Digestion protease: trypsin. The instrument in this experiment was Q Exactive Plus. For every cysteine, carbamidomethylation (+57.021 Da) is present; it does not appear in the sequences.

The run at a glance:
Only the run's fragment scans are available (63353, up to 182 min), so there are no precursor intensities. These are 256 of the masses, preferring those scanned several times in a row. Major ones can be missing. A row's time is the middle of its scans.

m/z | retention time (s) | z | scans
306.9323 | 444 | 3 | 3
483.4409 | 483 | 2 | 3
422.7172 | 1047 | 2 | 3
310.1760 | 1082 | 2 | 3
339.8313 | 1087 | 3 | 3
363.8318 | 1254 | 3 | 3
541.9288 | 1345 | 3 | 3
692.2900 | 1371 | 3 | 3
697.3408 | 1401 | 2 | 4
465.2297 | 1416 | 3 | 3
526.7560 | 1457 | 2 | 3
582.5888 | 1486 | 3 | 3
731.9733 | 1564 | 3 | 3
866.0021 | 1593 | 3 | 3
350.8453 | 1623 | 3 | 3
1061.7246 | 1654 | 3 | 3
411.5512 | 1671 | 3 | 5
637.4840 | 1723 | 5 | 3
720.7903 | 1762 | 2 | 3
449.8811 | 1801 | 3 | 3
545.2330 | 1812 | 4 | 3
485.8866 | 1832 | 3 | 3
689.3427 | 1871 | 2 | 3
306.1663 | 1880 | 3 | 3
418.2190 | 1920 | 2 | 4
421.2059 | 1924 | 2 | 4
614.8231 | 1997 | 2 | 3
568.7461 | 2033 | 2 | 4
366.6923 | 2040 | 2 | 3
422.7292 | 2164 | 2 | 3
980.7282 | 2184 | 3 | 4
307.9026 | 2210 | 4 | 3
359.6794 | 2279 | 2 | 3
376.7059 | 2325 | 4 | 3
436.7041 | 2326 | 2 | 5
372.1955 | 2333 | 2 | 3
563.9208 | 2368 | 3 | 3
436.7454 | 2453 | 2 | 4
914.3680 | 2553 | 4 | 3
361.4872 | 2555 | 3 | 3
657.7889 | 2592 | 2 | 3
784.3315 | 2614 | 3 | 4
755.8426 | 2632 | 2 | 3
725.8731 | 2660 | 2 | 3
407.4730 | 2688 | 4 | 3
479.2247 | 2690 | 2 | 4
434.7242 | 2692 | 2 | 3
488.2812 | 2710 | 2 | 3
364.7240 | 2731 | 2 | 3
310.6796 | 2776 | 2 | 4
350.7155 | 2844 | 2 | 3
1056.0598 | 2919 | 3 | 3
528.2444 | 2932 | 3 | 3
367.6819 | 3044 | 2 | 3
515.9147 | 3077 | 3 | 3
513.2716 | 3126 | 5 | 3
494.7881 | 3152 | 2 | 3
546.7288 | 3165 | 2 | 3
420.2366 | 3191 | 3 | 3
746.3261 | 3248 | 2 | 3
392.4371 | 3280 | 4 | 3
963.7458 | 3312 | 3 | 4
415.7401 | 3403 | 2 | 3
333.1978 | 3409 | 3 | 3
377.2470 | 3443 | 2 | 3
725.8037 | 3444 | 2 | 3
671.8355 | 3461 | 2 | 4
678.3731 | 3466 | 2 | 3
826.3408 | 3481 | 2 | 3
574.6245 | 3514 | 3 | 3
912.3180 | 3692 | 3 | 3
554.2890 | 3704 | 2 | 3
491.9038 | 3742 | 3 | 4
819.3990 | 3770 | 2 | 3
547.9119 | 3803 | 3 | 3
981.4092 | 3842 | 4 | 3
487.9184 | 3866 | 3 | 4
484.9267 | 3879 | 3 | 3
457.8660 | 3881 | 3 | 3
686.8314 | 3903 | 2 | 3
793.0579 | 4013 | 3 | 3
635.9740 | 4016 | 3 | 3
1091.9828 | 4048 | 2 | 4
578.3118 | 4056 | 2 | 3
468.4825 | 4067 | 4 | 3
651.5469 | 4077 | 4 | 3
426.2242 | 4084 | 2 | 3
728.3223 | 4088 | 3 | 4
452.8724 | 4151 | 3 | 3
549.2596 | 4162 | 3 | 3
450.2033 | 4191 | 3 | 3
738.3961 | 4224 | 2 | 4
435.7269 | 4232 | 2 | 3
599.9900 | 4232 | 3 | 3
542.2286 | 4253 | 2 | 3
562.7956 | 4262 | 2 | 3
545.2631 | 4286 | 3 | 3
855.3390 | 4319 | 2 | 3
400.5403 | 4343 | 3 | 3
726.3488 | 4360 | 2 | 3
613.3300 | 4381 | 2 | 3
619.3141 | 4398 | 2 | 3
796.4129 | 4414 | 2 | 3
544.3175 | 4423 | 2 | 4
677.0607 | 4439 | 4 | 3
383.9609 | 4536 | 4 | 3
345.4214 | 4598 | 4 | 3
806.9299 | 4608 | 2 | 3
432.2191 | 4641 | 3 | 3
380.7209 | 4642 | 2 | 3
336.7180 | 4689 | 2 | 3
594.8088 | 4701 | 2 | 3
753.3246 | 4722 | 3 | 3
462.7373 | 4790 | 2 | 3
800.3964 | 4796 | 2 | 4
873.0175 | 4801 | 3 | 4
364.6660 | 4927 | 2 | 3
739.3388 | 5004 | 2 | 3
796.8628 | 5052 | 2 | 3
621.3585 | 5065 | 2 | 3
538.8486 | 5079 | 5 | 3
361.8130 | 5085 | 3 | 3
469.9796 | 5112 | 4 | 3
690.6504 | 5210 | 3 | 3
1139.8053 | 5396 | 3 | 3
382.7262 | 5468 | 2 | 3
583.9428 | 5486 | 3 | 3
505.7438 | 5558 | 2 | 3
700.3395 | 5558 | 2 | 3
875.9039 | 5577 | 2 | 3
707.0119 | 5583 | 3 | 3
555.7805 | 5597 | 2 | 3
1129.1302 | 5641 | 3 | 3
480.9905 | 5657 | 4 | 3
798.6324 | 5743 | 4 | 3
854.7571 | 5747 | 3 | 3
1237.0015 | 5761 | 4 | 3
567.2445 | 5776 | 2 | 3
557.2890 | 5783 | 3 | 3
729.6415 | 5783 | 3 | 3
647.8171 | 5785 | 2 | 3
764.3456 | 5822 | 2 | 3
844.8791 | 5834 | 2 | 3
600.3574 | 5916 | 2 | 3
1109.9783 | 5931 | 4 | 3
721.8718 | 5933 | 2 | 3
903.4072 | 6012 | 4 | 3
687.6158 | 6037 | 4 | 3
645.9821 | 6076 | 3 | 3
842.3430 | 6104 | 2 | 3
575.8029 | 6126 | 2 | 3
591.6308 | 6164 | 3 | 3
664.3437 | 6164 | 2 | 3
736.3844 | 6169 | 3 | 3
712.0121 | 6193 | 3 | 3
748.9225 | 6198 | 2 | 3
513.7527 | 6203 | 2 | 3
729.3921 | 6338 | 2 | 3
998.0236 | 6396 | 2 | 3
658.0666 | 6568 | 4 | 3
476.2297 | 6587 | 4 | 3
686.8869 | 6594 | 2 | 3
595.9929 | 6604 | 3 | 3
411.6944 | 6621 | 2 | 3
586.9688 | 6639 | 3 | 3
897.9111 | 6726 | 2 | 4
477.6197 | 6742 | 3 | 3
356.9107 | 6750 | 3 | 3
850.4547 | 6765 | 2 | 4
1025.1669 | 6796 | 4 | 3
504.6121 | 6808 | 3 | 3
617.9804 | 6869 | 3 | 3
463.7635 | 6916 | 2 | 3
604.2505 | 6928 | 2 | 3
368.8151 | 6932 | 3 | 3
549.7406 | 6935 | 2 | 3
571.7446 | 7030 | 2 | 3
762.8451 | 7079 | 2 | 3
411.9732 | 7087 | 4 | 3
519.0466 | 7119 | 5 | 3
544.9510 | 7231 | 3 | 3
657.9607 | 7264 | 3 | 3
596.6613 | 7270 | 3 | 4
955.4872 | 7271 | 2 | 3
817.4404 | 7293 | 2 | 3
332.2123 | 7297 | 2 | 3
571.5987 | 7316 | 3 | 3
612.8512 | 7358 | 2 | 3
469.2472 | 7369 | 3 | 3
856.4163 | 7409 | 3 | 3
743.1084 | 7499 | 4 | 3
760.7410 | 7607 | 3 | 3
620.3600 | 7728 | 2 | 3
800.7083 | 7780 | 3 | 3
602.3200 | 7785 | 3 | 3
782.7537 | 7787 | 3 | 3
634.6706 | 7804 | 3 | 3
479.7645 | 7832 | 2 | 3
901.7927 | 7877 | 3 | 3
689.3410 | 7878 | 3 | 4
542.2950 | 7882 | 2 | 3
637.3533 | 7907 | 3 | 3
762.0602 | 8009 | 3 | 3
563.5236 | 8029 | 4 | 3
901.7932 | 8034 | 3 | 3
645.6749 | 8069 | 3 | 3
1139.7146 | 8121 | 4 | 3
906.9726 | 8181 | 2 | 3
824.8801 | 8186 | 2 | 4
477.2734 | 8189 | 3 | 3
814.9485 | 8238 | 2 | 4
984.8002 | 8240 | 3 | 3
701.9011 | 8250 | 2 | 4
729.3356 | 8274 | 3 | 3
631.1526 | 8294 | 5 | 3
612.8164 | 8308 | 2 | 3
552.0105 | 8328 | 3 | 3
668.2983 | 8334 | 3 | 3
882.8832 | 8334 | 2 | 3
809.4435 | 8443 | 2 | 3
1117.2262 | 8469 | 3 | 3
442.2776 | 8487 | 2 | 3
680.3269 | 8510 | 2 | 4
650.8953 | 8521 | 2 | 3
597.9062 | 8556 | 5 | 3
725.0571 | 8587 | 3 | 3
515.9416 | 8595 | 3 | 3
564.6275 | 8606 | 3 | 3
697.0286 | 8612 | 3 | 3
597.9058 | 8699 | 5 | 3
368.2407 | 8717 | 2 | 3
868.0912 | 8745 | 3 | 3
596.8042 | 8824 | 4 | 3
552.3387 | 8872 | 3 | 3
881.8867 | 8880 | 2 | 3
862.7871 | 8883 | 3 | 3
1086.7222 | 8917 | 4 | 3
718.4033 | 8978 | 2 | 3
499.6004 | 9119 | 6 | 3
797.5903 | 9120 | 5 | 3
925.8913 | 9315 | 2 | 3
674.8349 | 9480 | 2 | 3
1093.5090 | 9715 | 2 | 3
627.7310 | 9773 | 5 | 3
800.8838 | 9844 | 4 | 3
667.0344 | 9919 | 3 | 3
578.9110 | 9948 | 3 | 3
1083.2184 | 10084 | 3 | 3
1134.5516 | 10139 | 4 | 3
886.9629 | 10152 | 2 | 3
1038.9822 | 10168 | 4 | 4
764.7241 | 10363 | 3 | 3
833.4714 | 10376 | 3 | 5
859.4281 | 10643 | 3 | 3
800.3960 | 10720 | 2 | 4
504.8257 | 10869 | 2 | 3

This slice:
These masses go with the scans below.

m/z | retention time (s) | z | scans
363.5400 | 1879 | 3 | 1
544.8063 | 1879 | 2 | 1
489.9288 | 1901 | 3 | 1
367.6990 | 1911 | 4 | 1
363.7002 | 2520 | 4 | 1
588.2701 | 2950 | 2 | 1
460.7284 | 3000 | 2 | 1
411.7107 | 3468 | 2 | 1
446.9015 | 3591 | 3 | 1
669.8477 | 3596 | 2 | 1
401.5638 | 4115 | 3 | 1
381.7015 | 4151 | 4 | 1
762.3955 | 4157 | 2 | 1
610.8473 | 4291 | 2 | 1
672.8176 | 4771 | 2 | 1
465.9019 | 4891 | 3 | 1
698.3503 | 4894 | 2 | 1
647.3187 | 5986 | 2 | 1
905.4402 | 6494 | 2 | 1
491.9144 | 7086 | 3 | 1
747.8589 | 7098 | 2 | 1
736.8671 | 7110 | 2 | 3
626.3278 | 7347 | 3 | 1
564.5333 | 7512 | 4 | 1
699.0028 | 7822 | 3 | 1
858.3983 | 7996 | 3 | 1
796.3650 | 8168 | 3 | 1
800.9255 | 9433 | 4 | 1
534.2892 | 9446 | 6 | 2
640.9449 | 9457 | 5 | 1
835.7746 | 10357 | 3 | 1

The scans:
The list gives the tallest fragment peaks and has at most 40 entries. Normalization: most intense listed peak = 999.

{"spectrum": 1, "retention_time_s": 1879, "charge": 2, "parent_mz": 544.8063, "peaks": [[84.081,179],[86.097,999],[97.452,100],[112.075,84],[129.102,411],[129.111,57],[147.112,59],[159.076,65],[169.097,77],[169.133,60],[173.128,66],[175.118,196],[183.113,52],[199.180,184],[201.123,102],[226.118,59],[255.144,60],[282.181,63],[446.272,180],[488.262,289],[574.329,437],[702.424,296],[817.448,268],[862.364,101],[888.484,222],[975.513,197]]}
Possible peptides:
* ISADKQTLGR, probability 99%
Marked peaks:
* 175.118 = y1 +R
* 446.272 = y4 +TLG
* 574.329 = y5 +Q
* 702.424 = y6 +K
* 817.448 = y7 +D
* 888.484 = y8 +A
* 975.513 = y9 +S
* 488.262 = y9^2
* 201.123 = b2 +IS
* 183.113 = b2-H2O
* 173.128 = a2
* 159.076 = internal-SA
* 84.081 = imm(K-NH3)
* 86.097 = imm(L/I)

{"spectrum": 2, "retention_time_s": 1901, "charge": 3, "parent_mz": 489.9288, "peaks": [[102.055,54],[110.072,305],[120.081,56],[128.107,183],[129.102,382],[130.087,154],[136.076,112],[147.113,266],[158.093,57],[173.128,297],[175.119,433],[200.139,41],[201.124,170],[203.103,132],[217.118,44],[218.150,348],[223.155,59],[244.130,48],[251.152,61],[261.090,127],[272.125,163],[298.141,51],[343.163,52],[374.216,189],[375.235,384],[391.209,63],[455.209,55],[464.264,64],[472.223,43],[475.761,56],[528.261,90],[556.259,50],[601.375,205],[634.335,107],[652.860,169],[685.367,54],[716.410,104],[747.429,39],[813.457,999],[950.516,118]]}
Possible peptides:
* VTGM[Oxidation]LHPDKAQVR, probability 99%
Marked peaks:
* 175.119 = y1 +R
* 601.375 = y5
* 716.410 = y6 +D
* 813.457 = y7 +P
* 950.516 = y8 +H
* 475.761 = y8^2
* 634.335 = y11^2 +GM[Oxidation]L
* 201.124 = b2 +VT
* 158.093 = y1-NH3
* 173.128 = a2
* 200.139 = internal-KA
* 223.155 = internal-LH-CO
* 244.130 = internal-DK
* 251.152 = internal-LH
* 455.209 = internal-GM[Oxidation]LH
* 110.072 = imm(H)

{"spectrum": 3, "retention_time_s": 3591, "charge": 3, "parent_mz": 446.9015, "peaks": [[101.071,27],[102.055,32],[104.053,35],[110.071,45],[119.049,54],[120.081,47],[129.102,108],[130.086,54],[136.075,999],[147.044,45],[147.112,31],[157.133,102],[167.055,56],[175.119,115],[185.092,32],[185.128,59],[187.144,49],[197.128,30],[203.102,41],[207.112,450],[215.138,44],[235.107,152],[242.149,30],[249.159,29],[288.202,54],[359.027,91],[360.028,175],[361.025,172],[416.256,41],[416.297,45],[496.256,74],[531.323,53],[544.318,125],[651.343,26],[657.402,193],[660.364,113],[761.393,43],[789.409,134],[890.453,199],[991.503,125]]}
Possible peptides:
* YALTTEEDKIR, probability 99%
Marked peaks:
* 175.119 = y1 +R
* 288.202 = y2 +I
* 416.297 = y3 +K
* 531.323 = y4 +D
* 660.364 = y5 +E
* 789.409 = y6 +E
* 890.453 = y7 +T
* 991.503 = y8 +T
* 496.256 = y8^2
* 235.107 = b2 +YA
* 207.112 = a2
* 157.133 = internal-AL-CO
* 185.092 = internal-TT-H2O
* 185.128 = internal-AL
* 187.144 = internal-LT-CO
* 197.128 = internal-LT-H2O
* 203.102 = internal-TT
* 215.138 = internal-LT
* 102.055 = imm(E)
* 136.075 = imm(Y)

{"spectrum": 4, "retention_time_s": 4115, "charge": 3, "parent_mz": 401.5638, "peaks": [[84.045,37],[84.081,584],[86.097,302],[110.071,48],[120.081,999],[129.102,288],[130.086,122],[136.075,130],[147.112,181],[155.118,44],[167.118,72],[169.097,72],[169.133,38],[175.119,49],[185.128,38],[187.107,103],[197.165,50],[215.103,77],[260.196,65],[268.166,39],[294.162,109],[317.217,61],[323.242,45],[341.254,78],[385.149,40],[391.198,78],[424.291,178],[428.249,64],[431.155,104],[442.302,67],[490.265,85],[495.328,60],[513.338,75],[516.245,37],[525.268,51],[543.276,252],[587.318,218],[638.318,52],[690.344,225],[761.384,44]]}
Possible peptides:
* KVITAFN[Ammonia-loss]EGLK, probability 75%
* anything else, probability 25%
Marked peaks:
* 147.112 = y1 +K
* 260.196 = y2 +L
* 317.217 = y3 +G
* 543.276 = y5 +N[Ammonia-loss]E
* 690.344 = y6 +F
* 761.384 = y7 +A
* 341.254 = b3 +KVI
* 442.302 = b4 +T
* 513.338 = b5 +A
* 129.102 = y1-H2O
* 130.086 = y1-NH3
* 428.249 = y4-H2O
* 525.268 = y5-H2O
* 323.242 = b3-H2O
* 424.291 = b4-H2O
* 495.328 = b5-H2O
* 431.155 = internal-FN[Ammonia-loss]EG
* 84.045 = imm(E-H2O)
* 84.081 = imm(K-NH3)
* 86.097 = imm(L/I)
* 120.081 = imm(F)

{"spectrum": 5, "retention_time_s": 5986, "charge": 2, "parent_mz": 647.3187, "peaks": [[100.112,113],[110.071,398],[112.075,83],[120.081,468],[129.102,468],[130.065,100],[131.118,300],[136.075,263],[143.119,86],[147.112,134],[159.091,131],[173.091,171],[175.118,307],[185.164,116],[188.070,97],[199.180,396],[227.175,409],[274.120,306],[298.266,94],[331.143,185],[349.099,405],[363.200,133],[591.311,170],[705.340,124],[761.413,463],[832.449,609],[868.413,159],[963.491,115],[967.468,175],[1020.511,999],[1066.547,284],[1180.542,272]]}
Possible peptides:
* ICGMAGILDTSR, probability 99%
Marked peaks:
* 175.118 = y1 +R
* 363.200 = y3 +TS
* 591.311 = y5 +LD
* 761.413 = y7 +GI
* 832.449 = y8 +A
* 963.491 = y9 +M
* 1020.511 = y10 +G
* 1180.542 = y11 +C
* 274.120 = b2 +IC
* 331.143 = b3 +G
* 199.180 = internal-IL-CO
* 227.175 = internal-IL
* 349.099 = internal-CGM

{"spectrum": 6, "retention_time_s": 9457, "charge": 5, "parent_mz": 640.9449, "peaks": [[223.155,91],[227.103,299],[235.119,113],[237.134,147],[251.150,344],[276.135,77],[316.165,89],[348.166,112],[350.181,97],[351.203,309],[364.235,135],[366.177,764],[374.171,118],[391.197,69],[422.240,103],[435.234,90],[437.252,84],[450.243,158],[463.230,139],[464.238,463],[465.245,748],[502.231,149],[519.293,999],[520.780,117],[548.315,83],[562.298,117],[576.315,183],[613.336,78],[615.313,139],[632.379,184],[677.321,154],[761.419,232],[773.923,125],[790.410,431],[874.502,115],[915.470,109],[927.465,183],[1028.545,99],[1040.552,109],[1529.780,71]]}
Possible peptides:
* DLHVPDLHIPEFQLPHLSHTIEIPAFGK, probability 99%
Marked peaks:
* 351.203 = y3 +FGK
* 422.240 = y4 +A
* 519.293 = y5 +P
* 632.379 = y6 +I
* 761.419 = y7 +E
* 874.502 = y8 +I
* 773.923 = y14^2
* 366.177 = b3 +DLH
* 465.245 = b4 +V
* 562.298 = b5 +P
* 677.321 = b6 +D
* 790.410 = b7 +L
* 927.465 = b8 +H
* 464.238 = b8^2
* 1040.552 = b9 +I
* 520.780 = b9^2
* 348.166 = b3-H2O
* 437.252 = a4
* 223.155 = internal-LH-CO
* 227.103 = internal-PE
* 235.119 = internal-PH
* 237.134 = internal-HV
* 251.150 = internal-LH
* 276.135 = internal-FQ
* 316.165 = internal-PAF
* 364.235 = internal-LHI
* 374.171 = internal-PEF
* 435.234 = internal-PHLS
* 463.230 = internal-PDLH
* 502.231 = internal-PEFQ
* 576.315 = internal-PDLHI
* 615.313 = internal-PEFQL

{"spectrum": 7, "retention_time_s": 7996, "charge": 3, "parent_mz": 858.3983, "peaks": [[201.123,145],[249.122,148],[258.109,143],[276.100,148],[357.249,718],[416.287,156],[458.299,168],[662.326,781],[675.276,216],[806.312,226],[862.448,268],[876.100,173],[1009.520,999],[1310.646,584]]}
Possible peptides:
* AQM[Oxidation]QEAMTQEVSDVFSDTTTPIK, probability 85%
* anything else, probability 15%
Marked peaks:
* 357.249 = y3 +PIK
* 458.299 = y4 +T
* 862.448 = y8
* 1009.520 = y9 +F
* 1310.646 = y12 +SDV
* 675.276 = b6
* 806.312 = b7 +M
* 258.109 = internal-QE
* 276.100 = internal-QM[Oxidation]

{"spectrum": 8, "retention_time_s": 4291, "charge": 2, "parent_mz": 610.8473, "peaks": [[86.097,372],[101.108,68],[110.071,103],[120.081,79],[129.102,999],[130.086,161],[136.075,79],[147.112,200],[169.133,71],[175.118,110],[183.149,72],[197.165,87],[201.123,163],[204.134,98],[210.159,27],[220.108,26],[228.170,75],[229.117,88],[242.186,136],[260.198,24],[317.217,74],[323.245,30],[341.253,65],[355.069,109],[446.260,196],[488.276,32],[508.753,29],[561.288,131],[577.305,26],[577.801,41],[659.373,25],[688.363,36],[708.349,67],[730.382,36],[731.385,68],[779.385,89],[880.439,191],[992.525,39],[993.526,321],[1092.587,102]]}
Possible peptides:
* KVITAFN[Deamidated]EGLK, probability 99%
Marked peaks:
* 147.112 = y1 +K
* 260.198 = y2 +L
* 317.217 = y3 +G
* 446.260 = y4 +E
* 561.288 = y5 +N[Deamidated]
* 708.349 = y6 +F
* 779.385 = y7 +A
* 880.439 = y8 +T
* 993.526 = y9 +I
* 1092.587 = y10 +V
* 228.170 = b2 +KV
* 341.253 = b3 +I
* 129.102 = y1-H2O
* 130.086 = y1-NH3
* 242.186 = y2-H2O
* 210.159 = b2-H2O
* 323.245 = b3-H2O
* 101.108 = a1
* 86.097 = imm(L/I)
* 120.081 = imm(F)

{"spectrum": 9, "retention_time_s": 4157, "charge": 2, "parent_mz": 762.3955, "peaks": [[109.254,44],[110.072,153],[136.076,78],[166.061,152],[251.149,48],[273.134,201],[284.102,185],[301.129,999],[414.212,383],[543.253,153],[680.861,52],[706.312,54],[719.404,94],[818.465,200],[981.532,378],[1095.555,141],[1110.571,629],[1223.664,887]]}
Possible peptides:
* YHLEYVSSELRK, probability 99%
Marked peaks:
* 719.404 = y6
* 818.465 = y7 +V
* 981.532 = y8 +Y
* 1110.571 = y9 +E
* 1223.664 = y10 +L
* 680.861 = y11^2 +H
* 301.129 = b2 +YH
* 414.212 = b3 +L
* 543.253 = b4 +E
* 706.312 = b5 +Y
* 273.134 = a2
* 251.149 = internal-HL
* 110.072 = imm(H)
* 136.076 = imm(Y)

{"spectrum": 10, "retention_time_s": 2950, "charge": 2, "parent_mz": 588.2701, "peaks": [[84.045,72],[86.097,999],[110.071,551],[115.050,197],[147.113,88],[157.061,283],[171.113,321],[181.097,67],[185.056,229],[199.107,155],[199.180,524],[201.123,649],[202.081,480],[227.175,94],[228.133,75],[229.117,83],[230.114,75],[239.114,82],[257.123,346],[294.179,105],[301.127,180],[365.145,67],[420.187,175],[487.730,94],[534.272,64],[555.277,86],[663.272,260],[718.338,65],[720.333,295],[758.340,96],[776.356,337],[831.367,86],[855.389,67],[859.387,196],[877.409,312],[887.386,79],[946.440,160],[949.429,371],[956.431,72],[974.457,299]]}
Possible peptides:
* SNPTLNEYHT, probability 99%
Marked peaks:
* 257.123 = y2 +HT
* 420.187 = y3 +Y
* 663.272 = y5 +NE
* 776.356 = y6 +L
* 877.409 = y7 +T
* 974.457 = y8 +P
* 487.730 = y8^2
* 202.081 = b2 +SN
* 239.114 = y2-H2O
* 758.340 = y6-H2O
* 859.387 = y7-H2O
* 185.056 = b2-NH3
* 171.113 = internal-PT-CO
* 181.097 = internal-PT-H2O
* 199.107 = internal-PT
* 228.133 = internal-LN
* 301.127 = internal-YH
* 555.277 = internal-PTLNE
* 718.338 = internal-PTLNEY
* 84.045 = imm(E-H2O)
* 86.097 = imm(L/I)
* 110.071 = imm(H)

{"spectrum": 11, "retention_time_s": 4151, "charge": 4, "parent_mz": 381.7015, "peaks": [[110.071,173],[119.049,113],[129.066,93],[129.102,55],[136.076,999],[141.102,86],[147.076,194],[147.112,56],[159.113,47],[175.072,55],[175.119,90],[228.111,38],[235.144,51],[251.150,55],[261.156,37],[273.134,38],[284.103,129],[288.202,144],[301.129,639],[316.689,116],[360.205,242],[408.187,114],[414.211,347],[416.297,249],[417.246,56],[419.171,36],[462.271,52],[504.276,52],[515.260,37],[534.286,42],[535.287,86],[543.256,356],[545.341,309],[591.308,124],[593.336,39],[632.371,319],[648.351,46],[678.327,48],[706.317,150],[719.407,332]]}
Same neutral mass as scan 9, in a different charge state and at about the same time. Recurring here: scan 9's b2, b3, b4, b5 and y6.
Possible peptides:
* YHLEYVSSELRK, probability 99%
Marked peaks:
* 147.112 = y1 +K
* 416.297 = y3 +LR
* 545.341 = y4 +E
* 632.371 = y5 +S
* 316.689 = y5^2
* 719.407 = y6 +S
* 360.205 = y6^2
* 301.129 = b2 +YH
* 414.211 = b3 +L
* 543.256 = b4 +E
* 706.317 = b5 +Y
* 129.102 = y1-H2O
* 273.134 = a2
* 515.260 = a4
* 678.327 = a5
* 147.076 = internal-SS-CO
* 175.072 = internal-SS
* 251.150 = internal-HL
* 110.071 = imm(H)
* 136.076 = imm(Y)

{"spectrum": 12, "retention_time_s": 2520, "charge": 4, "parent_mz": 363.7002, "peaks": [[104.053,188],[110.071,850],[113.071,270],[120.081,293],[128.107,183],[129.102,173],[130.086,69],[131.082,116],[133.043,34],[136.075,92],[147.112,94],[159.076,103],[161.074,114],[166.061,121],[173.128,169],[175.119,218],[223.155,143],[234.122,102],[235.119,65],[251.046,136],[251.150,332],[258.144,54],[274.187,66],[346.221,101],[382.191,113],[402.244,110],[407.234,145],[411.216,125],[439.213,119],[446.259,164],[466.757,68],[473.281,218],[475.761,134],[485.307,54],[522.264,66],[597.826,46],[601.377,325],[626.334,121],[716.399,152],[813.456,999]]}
Relative to scan 2, the neutral mass is about 15.99 Da lighter. Recurring here: that scan's y1, y5, y6, y7 and y8^2. Shifted by that mass, divided by the ion's charge: scan 2's y11^2 to 626.334.
Possible peptides:
* VTGMLHPDKAQVR, probability 99%
Marked peaks:
* 175.119 = y1 +R
* 274.187 = y2 +V
* 402.244 = y3 +Q
* 473.281 = y4 +A
* 601.377 = y5 +K
* 716.399 = y6 +D
* 813.456 = y7 +P
* 407.234 = y7^2
* 475.761 = y8^2 +H
* 597.826 = y10^2 +ML
* 626.334 = y11^2 +G
* 258.144 = b3 +VTG
* 466.757 = y8-H2O^2
* 173.128 = a2
* 131.082 = internal-TG-CO
* 159.076 = internal-TG
* 223.155 = internal-LH-CO
* 235.119 = internal-HP
* 251.150 = internal-LH
* 382.191 = internal-MLH
* 439.213 = internal-GMLH
* 104.053 = imm(M)
* 110.071 = imm(H)

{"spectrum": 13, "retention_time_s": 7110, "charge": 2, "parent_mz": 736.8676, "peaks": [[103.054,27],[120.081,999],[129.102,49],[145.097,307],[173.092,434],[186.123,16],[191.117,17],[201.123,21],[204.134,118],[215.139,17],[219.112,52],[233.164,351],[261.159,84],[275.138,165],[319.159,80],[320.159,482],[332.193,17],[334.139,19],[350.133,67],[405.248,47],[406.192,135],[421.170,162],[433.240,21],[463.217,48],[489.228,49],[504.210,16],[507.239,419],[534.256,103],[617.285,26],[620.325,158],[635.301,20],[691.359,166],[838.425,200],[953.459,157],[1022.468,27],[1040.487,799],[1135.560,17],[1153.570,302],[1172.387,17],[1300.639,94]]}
Possible peptides:
* TAFISDFAITSDGK, probability 99%
Marked peaks:
* 204.134 = y2 +GK
* 319.159 = y3 +D
* 406.192 = y4 +S
* 507.239 = y5 +T
* 620.325 = y6 +I
* 691.359 = y7 +A
* 838.425 = y8 +F
* 953.459 = y9 +D
* 1040.487 = y10 +S
* 1153.570 = y11 +I
* 1300.639 = y12 +F
* 173.092 = b2 +TA
* 320.159 = b3 +F
* 433.240 = b4 +I
* 635.301 = b6 +SD
* 129.102 = y1-H2O
* 186.123 = y2-H2O
* 489.228 = y5-H2O
* 1022.468 = y10-H2O
* 1135.560 = y11-H2O
* 617.285 = b6-H2O
* 145.097 = a2
* 405.248 = a4
* 191.117 = internal-AF-CO
* 201.123 = internal-IS
* 215.139 = internal-IT
* 219.112 = internal-AF
* 233.164 = internal-FI-CO
* 261.159 = internal-FI
* 332.193 = internal-AFI
* 334.139 = internal-DFA
* 350.133 = internal-SDF
* 421.170 = internal-SDFA
* 463.217 = internal-FISD
* 120.081 = imm(F)

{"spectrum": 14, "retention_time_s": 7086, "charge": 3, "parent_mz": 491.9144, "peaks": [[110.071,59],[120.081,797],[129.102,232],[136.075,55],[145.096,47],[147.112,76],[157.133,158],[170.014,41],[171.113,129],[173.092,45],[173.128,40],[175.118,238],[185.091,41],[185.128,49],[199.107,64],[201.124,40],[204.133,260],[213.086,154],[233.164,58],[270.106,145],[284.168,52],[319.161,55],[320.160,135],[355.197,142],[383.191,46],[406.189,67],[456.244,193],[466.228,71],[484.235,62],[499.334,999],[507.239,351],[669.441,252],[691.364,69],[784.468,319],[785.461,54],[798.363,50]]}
Possible peptides:
* TAFISDFAITSDGK as its M+1 isotope, probability 99%
Marked peaks:
* 147.112 = y1 +K
* 204.133 = y2 +G
* 319.161 = y3 +D
* 406.189 = y4 +S
* 507.239 = y5 +T
* 691.364 = y7 +AI
* 173.092 = b2 +TA
* 320.160 = b3 +F
* 129.102 = y1-H2O
* 145.096 = a2
* 120.081 = imm(F)

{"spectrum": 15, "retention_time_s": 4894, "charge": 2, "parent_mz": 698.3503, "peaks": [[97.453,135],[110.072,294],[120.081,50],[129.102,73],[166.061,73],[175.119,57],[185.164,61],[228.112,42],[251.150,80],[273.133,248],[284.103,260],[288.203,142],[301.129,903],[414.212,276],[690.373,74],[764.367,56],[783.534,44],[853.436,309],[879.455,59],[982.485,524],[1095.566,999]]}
Against scan 9, this peptide measures about 128.09 Da lighter. Shared peaks include scan 9's b2 and b3. Moved by the same mass: scan 9's y7 to 690.373 (y6 here), y8 to 853.436 (y7 here), y9 to 982.485 (y8 here), y10 to 1095.566 (y9 here).
Possible peptides:
* YHLEYVSSELR, probability 99%
Marked peaks:
* 175.119 = y1 +R
* 288.203 = y2 +L
* 690.373 = y6
* 853.436 = y7 +Y
* 982.485 = y8 +E
* 1095.566 = y9 +L
* 301.129 = b2 +YH
* 414.212 = b3 +L
* 273.133 = a2
* 251.150 = internal-HL
* 110.072 = imm(H)

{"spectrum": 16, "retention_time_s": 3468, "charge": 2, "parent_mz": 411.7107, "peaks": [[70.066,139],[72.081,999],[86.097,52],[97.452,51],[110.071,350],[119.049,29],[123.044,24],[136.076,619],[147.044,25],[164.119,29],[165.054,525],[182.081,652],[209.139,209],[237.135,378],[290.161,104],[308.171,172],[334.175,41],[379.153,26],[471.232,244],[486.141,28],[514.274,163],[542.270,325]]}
Possible peptides:
* HVAYAVY, probability 98%
Marked peaks:
* 182.081 = y1 +Y
* 237.135 = b2 +HV
* 308.171 = b3 +A
* 471.232 = b4 +Y
* 542.270 = b5 +A
* 334.175 = y3-H2O
* 290.161 = b3-H2O
* 209.139 = a2
* 514.274 = a5
* 72.081 = imm(V)
* 110.071 = imm(H)
* 136.076 = imm(Y)

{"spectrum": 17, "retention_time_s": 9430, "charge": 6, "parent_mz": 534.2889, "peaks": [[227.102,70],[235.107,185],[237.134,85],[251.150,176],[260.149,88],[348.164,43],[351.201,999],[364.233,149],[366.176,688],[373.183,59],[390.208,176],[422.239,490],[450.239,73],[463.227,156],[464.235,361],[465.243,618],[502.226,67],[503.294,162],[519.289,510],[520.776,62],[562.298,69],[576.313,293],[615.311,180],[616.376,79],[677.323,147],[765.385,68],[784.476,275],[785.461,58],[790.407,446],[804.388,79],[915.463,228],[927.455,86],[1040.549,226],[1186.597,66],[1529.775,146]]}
Same neutral mass as scan 6, at another charge and at about the same time. Recurring here: scan 6's b6, b7, b8^2, b9, b9^2, y3, y4 and y5.
Possible peptides:
* DLHVPDLHIPEFQLPHLSHTIEIPAFGK, probability 90%
Marked peaks:
* 351.201 = y3 +FGK
* 422.239 = y4 +A
* 519.289 = y5 +P
* 260.149 = y5^2
* 366.176 = b3 +DLH
* 465.243 = b4 +V
* 562.298 = b5 +P
* 677.323 = b6 +D
* 790.407 = b7 +L
* 464.235 = b8^2 +H
* 1040.549 = b9 +I
* 520.776 = b9^2
* 348.164 = b3-H2O
* 227.102 = internal-PE
* 237.134 = internal-HV
* 251.150 = internal-LH
* 364.233 = internal-LHI
* 373.183 = internal-PAFG
* 463.227 = internal-PDLH
* 502.226 = internal-PEFQ
* 576.313 = internal-PDLHI
* 615.311 = internal-PEFQL

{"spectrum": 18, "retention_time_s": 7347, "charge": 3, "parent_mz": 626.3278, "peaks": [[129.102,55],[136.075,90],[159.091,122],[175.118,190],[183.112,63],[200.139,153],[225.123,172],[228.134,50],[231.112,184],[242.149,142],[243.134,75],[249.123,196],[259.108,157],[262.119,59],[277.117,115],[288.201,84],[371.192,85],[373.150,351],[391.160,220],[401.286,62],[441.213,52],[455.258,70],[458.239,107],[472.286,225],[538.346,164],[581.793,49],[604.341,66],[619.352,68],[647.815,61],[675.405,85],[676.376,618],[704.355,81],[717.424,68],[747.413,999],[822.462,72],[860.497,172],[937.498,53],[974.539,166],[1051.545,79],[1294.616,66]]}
Possible peptides:
* [Acetyl]-SLQVIDQNDFHHILR, probability 99%
Marked peaks:
* 175.118 = y1 +R
* 288.201 = y2 +L
* 401.286 = y3 +I
* 538.346 = y4 +H
* 675.405 = y5 +H
* 822.462 = y6 +F
* 937.498 = y7 +D
* 1051.545 = y8 +N
* 1294.616 = y10 +DQ
* 647.815 = y10^2
* 704.355 = y11^2 +I
* 243.134 = b2 +[Acetyl]-SL
* 371.192 = b3 +Q
* 581.793 = y9-NH3^2
* 225.123 = b2-H2O
Likely also present: EFNIAGFPTVR/2 at m/z 625.83, with b2 277.117, b3 391.160, y4 472.286, y5 619.352, y6 676.376, y7 747.413, y8 860.497, y9 974.539

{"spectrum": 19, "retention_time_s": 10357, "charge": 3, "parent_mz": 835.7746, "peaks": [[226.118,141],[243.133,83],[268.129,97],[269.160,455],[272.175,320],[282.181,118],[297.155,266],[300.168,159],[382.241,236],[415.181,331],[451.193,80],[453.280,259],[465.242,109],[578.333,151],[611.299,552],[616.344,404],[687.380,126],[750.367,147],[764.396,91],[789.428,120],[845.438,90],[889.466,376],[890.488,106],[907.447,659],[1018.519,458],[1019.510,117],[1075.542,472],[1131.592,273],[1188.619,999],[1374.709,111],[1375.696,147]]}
Possible peptides:
* SPTEPVPQAPALWIETTAYALLH, probability 99%
Marked peaks:
* 269.160 = y2 +LH
* 382.241 = y3 +L
* 453.280 = y4 +A
* 616.344 = y5 +Y
* 687.380 = y6 +A
* 889.466 = y8 +TT
* 1018.519 = y9 +E
* 1131.592 = y10 +I
* 415.181 = b4
* 611.299 = b6 +PV
* 907.447 = b9 +PQA
* 1075.542 = b11 +PA
* 1188.619 = b12 +L
* 1374.709 = b13 +W
* 268.129 = b3-H2O
* 226.118 = internal-PQ
* 243.133 = internal-IE
* 272.175 = internal-LW-CO
* 282.181 = internal-PAL
* 297.155 = internal-PQA
* 300.168 = internal-LW
* 465.242 = internal-PQAPA

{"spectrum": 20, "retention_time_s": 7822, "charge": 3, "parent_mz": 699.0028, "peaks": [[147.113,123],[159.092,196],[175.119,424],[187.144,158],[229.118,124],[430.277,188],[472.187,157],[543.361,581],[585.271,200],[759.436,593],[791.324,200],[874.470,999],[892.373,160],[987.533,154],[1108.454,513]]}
Possible peptides:
* GDRAEFDTSEIDSEIAALR, probability 90%
Marked peaks:
* 175.119 = y1 +R
* 430.277 = y4 +AAL
* 543.361 = y5 +I
* 759.436 = y7 +SE
* 874.470 = y8 +D
* 987.533 = y9 +I
* 791.324 = b7
* 892.373 = b8 +T
* 1108.454 = b10 +SE
* 229.118 = internal-ID

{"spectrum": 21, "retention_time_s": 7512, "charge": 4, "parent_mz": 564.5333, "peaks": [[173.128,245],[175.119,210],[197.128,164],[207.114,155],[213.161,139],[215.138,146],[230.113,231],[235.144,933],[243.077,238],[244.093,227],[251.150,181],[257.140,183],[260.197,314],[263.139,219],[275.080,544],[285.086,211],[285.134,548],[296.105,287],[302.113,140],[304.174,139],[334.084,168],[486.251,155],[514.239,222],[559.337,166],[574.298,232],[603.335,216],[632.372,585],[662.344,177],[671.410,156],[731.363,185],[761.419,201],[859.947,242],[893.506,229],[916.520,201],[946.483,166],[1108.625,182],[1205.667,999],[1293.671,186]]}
Possible peptides:
* NCYVTQFHPPHIEIQMLK, probability 90%
Marked peaks:
* 260.197 = y2 +LK
* 632.372 = y5 +IQM
* 761.419 = y6 +E
* 1108.625 = y9 +PHI
* 1205.667 = y10 +P
* 603.335 = y10^2
* 859.947 = y14^2
* 275.080 = b2 +NC
* 514.239 = internal-TQFH
* 574.298 = internal-PPHIE

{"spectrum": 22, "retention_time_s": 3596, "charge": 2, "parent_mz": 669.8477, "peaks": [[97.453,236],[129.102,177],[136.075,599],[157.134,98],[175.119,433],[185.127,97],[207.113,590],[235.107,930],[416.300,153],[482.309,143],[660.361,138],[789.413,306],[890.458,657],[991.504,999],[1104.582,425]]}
The same neutral mass as scan 3, at another charge and at about the same time. The peaks in common include that scan's b2, y1, y3, y5, y6, y7 and y8.
Possible peptides:
* YALTTEEDKIR, probability 99%
Marked peaks:
* 175.119 = y1 +R
* 416.300 = y3 +KI
* 660.361 = y5 +ED
* 789.413 = y6 +E
* 890.458 = y7 +T
* 991.504 = y8 +T
* 1104.582 = y9 +L
* 235.107 = b2 +YA
* 207.113 = a2
* 157.134 = internal-AL-CO
* 185.127 = internal-AL
* 136.075 = imm(Y)

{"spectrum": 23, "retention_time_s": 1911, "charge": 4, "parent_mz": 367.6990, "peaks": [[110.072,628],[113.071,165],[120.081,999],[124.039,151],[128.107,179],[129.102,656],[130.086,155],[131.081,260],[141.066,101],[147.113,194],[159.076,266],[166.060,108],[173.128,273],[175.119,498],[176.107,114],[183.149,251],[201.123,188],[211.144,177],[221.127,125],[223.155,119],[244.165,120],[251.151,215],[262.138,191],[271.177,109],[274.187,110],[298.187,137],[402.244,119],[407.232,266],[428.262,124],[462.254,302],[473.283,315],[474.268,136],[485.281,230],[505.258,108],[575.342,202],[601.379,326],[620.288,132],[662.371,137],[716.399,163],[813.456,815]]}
The same neutral mass as scan 2, in a different charge state and at about the same time. Recurring here: that scan's b2, y1, y5, y6 and y7.
Possible peptides:
* VTGM[Oxidation]LHPDKAQVR, probability 99%
Marked peaks:
* 175.119 = y1 +R
* 274.187 = y2 +V
* 402.244 = y3 +Q
* 473.283 = y4 +A
* 601.379 = y5 +K
* 716.399 = y6 +D
* 813.456 = y7 +P
* 407.232 = y7^2
* 201.123 = b2 +VT
* 173.128 = a2
* 110.072 = imm(H)

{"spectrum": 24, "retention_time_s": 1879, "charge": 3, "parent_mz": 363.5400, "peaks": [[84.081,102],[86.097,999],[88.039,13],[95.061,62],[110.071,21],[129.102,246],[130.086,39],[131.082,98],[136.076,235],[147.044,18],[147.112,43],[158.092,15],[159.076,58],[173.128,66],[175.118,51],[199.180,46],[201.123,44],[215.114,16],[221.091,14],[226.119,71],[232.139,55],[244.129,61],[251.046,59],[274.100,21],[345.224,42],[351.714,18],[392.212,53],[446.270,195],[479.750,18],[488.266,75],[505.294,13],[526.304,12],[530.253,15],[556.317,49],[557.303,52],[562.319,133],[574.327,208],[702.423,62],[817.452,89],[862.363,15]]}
The same neutral mass as scan 1, at another charge and at about the same time. The peaks in common include scan 1's b2, y1, y4, y5, y6, y7 and y9^2.
Possible peptides:
* ISADKQTLGR, probability 99%
Marked peaks:
* 175.118 = y1 +R
* 232.139 = y2 +G
* 345.224 = y3 +L
* 446.270 = y4 +T
* 574.327 = y5 +Q
* 702.423 = y6 +K
* 351.714 = y6^2
* 817.452 = y7 +D
* 488.266 = y9^2 +SA
* 201.123 = b2 +IS
* 158.092 = y1-NH3
* 215.114 = y2-NH3
* 556.317 = y5-H2O
* 557.303 = y5-NH3
* 479.750 = y9-NH3^2
* 173.128 = a2
* 131.082 = internal-SA-CO
* 159.076 = internal-SA
* 244.129 = internal-DK
* 274.100 = internal-SAD
* 84.081 = imm(K-NH3)
* 86.097 = imm(L/I)
* 88.039 = imm(D)

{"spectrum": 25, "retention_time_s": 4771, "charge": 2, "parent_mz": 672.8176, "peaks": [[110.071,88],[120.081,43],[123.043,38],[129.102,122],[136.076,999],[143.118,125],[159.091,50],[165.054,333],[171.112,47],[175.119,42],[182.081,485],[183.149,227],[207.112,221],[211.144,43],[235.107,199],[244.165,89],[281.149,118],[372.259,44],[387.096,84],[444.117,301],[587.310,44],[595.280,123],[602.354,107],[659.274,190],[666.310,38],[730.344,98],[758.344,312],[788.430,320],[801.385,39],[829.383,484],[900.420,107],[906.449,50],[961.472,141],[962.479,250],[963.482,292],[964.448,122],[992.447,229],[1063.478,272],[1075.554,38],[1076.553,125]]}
Possible peptides: no reliable match

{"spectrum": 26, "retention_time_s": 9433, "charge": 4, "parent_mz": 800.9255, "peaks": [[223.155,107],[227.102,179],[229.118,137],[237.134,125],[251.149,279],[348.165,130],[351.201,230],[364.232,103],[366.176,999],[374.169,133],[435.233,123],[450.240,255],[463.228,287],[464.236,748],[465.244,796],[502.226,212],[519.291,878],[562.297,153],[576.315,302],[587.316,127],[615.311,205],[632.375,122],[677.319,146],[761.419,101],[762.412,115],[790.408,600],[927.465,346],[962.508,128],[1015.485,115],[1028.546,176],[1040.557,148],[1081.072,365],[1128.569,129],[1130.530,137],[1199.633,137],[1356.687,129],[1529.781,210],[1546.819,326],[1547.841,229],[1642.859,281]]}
The same neutral mass as scan 6, at another charge and at about the same time. Recurring here: scan 6's b7, b8, b8^2, b9, y3, y5, y6 and y7.
Possible peptides:
* DLHVPDLHIPEFQLPHLSHTIEIPAFGK, probability 99%
Marked peaks:
* 351.201 = y3 +FGK
* 519.291 = y5 +PA
* 632.375 = y6 +I
* 761.419 = y7 +E
* 1199.633 = y11
* 1546.819 = y14 +PHL
* 1081.072 = y19^2
* 229.118 = b2 +DL
* 366.176 = b3 +H
* 465.244 = b4 +V
* 562.297 = b5 +P
* 677.319 = b6 +D
* 790.408 = b7 +L
* 927.465 = b8 +H
* 464.236 = b8^2
* 1040.557 = b9 +I
* 348.165 = b3-H2O
* 762.412 = a7
* 223.155 = internal-LH-CO
* 227.102 = internal-PE
* 237.134 = internal-HV
* 251.149 = internal-LH
* 364.232 = internal-LHI
* 374.169 = internal-PEF
* 435.233 = internal-PHLS
* 463.228 = internal-PDLH
* 502.226 = internal-PEFQ
* 576.315 = internal-PDLHI
* 615.311 = internal-PEFQL

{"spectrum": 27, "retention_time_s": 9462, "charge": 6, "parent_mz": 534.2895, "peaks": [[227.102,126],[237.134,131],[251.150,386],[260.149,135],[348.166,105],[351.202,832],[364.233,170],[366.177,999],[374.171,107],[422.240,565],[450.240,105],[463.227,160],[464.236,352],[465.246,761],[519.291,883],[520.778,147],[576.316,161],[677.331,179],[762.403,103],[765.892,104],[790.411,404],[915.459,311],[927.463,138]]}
Same precursor as scan 17. Recurring here: scan 17's b6, b7, b8^2, b9^2, y3, y4, y5 and y5^2.
Possible peptides:
* DLHVPDLHIPEFQLPHLSHTIEIPAFGK, probability 90%
Marked peaks:
* 351.202 = y3 +FGK
* 422.240 = y4 +A
* 519.291 = y5 +P
* 260.149 = y5^2
* 366.177 = b3 +DLH
* 465.246 = b4 +V
* 677.331 = b6 +PD
* 790.411 = b7 +L
* 927.463 = b8 +H
* 464.236 = b8^2
* 520.778 = b9^2 +I
* 348.166 = b3-H2O
* 227.102 = internal-PE
* 237.134 = internal-HV
* 251.150 = internal-LH
* 364.233 = internal-LHI
* 374.171 = internal-PEF
* 463.227 = internal-PDLH
* 576.316 = internal-PDLHI

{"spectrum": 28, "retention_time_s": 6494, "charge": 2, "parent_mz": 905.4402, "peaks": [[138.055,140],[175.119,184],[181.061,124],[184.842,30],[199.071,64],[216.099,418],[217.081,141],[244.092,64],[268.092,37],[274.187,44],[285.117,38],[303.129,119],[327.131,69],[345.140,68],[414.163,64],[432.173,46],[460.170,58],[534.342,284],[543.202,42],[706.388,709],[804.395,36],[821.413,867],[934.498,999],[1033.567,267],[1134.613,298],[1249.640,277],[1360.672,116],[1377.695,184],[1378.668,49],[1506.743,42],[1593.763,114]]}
Possible peptides: no confident match

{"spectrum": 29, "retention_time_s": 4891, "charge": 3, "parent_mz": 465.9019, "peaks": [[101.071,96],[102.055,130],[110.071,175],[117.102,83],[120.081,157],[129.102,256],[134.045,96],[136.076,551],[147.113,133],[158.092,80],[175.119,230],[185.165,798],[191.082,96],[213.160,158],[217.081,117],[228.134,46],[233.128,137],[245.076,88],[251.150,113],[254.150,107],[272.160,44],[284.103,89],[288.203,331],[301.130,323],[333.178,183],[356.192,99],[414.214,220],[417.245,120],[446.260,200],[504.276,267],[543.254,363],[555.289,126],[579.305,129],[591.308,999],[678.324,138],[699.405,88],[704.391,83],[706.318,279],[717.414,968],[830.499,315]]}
Same neutral mass as scan 15, in a different charge state and at about the same time. The peaks in common include that scan's b2, b3, y1 and y2.
Possible peptides:
* YHLEYVSSELR, probability 99%
Marked peaks:
* 175.119 = y1 +R
* 288.203 = y2 +L
* 417.245 = y3 +E
* 504.276 = y4 +S
* 591.308 = y5 +S
* 301.130 = b2 +YH
* 414.214 = b3 +L
* 543.254 = b4 +E
* 706.318 = b5 +Y
* 158.092 = y1-NH3
* 678.324 = a5
* 217.081 = internal-SE
* 251.150 = internal-HL
* 102.055 = imm(E)
* 110.071 = imm(H)
* 136.076 = imm(Y)

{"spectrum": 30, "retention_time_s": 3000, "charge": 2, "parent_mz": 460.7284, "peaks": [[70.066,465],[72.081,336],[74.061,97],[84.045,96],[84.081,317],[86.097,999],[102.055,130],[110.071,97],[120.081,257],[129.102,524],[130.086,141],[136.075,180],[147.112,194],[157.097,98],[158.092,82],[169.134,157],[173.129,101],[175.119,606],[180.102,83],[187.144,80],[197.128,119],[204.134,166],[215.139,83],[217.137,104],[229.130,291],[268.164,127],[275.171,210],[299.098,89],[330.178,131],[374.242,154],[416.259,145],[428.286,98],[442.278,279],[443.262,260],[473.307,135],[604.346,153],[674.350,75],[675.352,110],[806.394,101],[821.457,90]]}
Possible peptides:
* [Carbamyl]-GSEMVVAGK, probability 80%
* anything else, probability 20%
Marked peaks:
* 147.112 = y1 +K
* 204.134 = y2 +G
* 275.171 = y3 +A
* 374.242 = y4 +V
* 473.307 = y5 +V
* 604.346 = y6 +M
* 129.102 = y1-H2O
* 130.086 = y1-NH3
* 299.098 = b3-H2O
* 72.081 = imm(V)
* 84.045 = imm(E-H2O)
* 84.081 = imm(K-NH3)
* 102.055 = imm(E)

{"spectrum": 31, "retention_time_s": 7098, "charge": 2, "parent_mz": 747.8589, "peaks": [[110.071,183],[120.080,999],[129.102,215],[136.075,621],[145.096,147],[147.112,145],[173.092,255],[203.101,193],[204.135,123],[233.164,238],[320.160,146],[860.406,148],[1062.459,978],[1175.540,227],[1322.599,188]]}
Possible peptides:
* TAFISDFAITSDGK + a sodium ion in place of a proton (+21.982 Da) (site open), probability 40%
* anything else, probability 60%
Marked peaks:
* 147.112 = y1 +K
* 204.135 = y2 +G
* 860.406 = y8
* 1062.459 = y10 +SD
* 1175.540 = y11 +I
* 1322.599 = y12 +F
* 173.092 = b2 +TA
* 320.160 = b3 +F
* 129.102 = y1-H2O
* 145.096 = a2
* 120.080 = imm(F)

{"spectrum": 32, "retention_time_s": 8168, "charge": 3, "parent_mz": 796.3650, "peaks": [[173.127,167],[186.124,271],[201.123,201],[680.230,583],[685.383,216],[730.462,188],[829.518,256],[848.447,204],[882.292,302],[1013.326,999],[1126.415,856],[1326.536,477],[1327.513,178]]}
Possible peptides:
* STGKPTLYNVSLIMSDTGGTCY and a sodium ion in place of a proton (+21.982 Da), position not fixed by the fragments, probability 40%
* anything else, probability 60%
Marked peaks:
* 882.292 = y8
* 1013.326 = y9 +M
* 1126.415 = y10 +I
* 1326.536 = y12 +SL
* 685.383 = b7
* 848.447 = b8 +Y
* 173.127 = internal-SL-CO
* 186.124 = internal-GK
* 201.123 = internal-SL

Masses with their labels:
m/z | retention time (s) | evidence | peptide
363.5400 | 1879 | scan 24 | ISADKQTLGR
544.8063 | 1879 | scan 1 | ISADKQTLGR
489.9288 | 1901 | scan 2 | VTGM[Oxidation]LHPDKAQVR
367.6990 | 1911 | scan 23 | VTGM[Oxidation]LHPDKAQVR
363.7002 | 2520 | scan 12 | VTGMLHPDKAQVR
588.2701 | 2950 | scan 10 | SNPTLNEYHT
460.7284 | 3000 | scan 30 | [Carbamyl]-GSEMVVAGK (uncertain)
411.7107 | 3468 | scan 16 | HVAYAVY
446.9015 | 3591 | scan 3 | YALTTEEDKIR
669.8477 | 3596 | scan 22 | YALTTEEDKIR
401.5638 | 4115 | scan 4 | KVITAFN[Ammonia-loss]EGLK (uncertain)
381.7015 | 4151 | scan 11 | YHLEYVSSELRK
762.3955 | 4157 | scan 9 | YHLEYVSSELRK
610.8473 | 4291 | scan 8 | KVITAFN[Deamidated]EGLK
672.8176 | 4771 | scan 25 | unlabelled
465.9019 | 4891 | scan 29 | YHLEYVSSELR
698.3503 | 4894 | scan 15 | YHLEYVSSELR
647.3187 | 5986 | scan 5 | ICGMAGILDTSR
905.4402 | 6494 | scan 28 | unlabelled
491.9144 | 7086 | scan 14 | TAFISDFAITSDGK as its M+1 isotope
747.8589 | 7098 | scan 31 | TAFISDFAITSDGK with a sodium ion in place of a proton (+21.982 Da) (unlocalised) (only a guess)
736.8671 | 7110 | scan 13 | TAFISDFAITSDGK
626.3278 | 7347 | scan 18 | [Acetyl]-SLQVIDQNDFHHILR
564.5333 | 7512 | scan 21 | NCYVTQFHPPHIEIQMLK
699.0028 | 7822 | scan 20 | GDRAEFDTSEIDSEIAALR
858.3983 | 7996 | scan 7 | AQM[Oxidation]QEAMTQEVSDVFSDTTTPIK
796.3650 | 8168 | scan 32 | STGKPTLYNVSLIMSDTGGTCY with a sodium ion in place of a proton (+21.982 Da); the site is not settled (only a guess)
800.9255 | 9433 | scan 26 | DLHVPDLHIPEFQLPHLSHTIEIPAFGK
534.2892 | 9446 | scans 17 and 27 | DLHVPDLHIPEFQLPHLSHTIEIPAFGK
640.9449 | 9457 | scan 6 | DLHVPDLHIPEFQLPHLSHTIEIPAFGK
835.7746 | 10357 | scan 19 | SPTEPVPQAPALWIETTAYALLH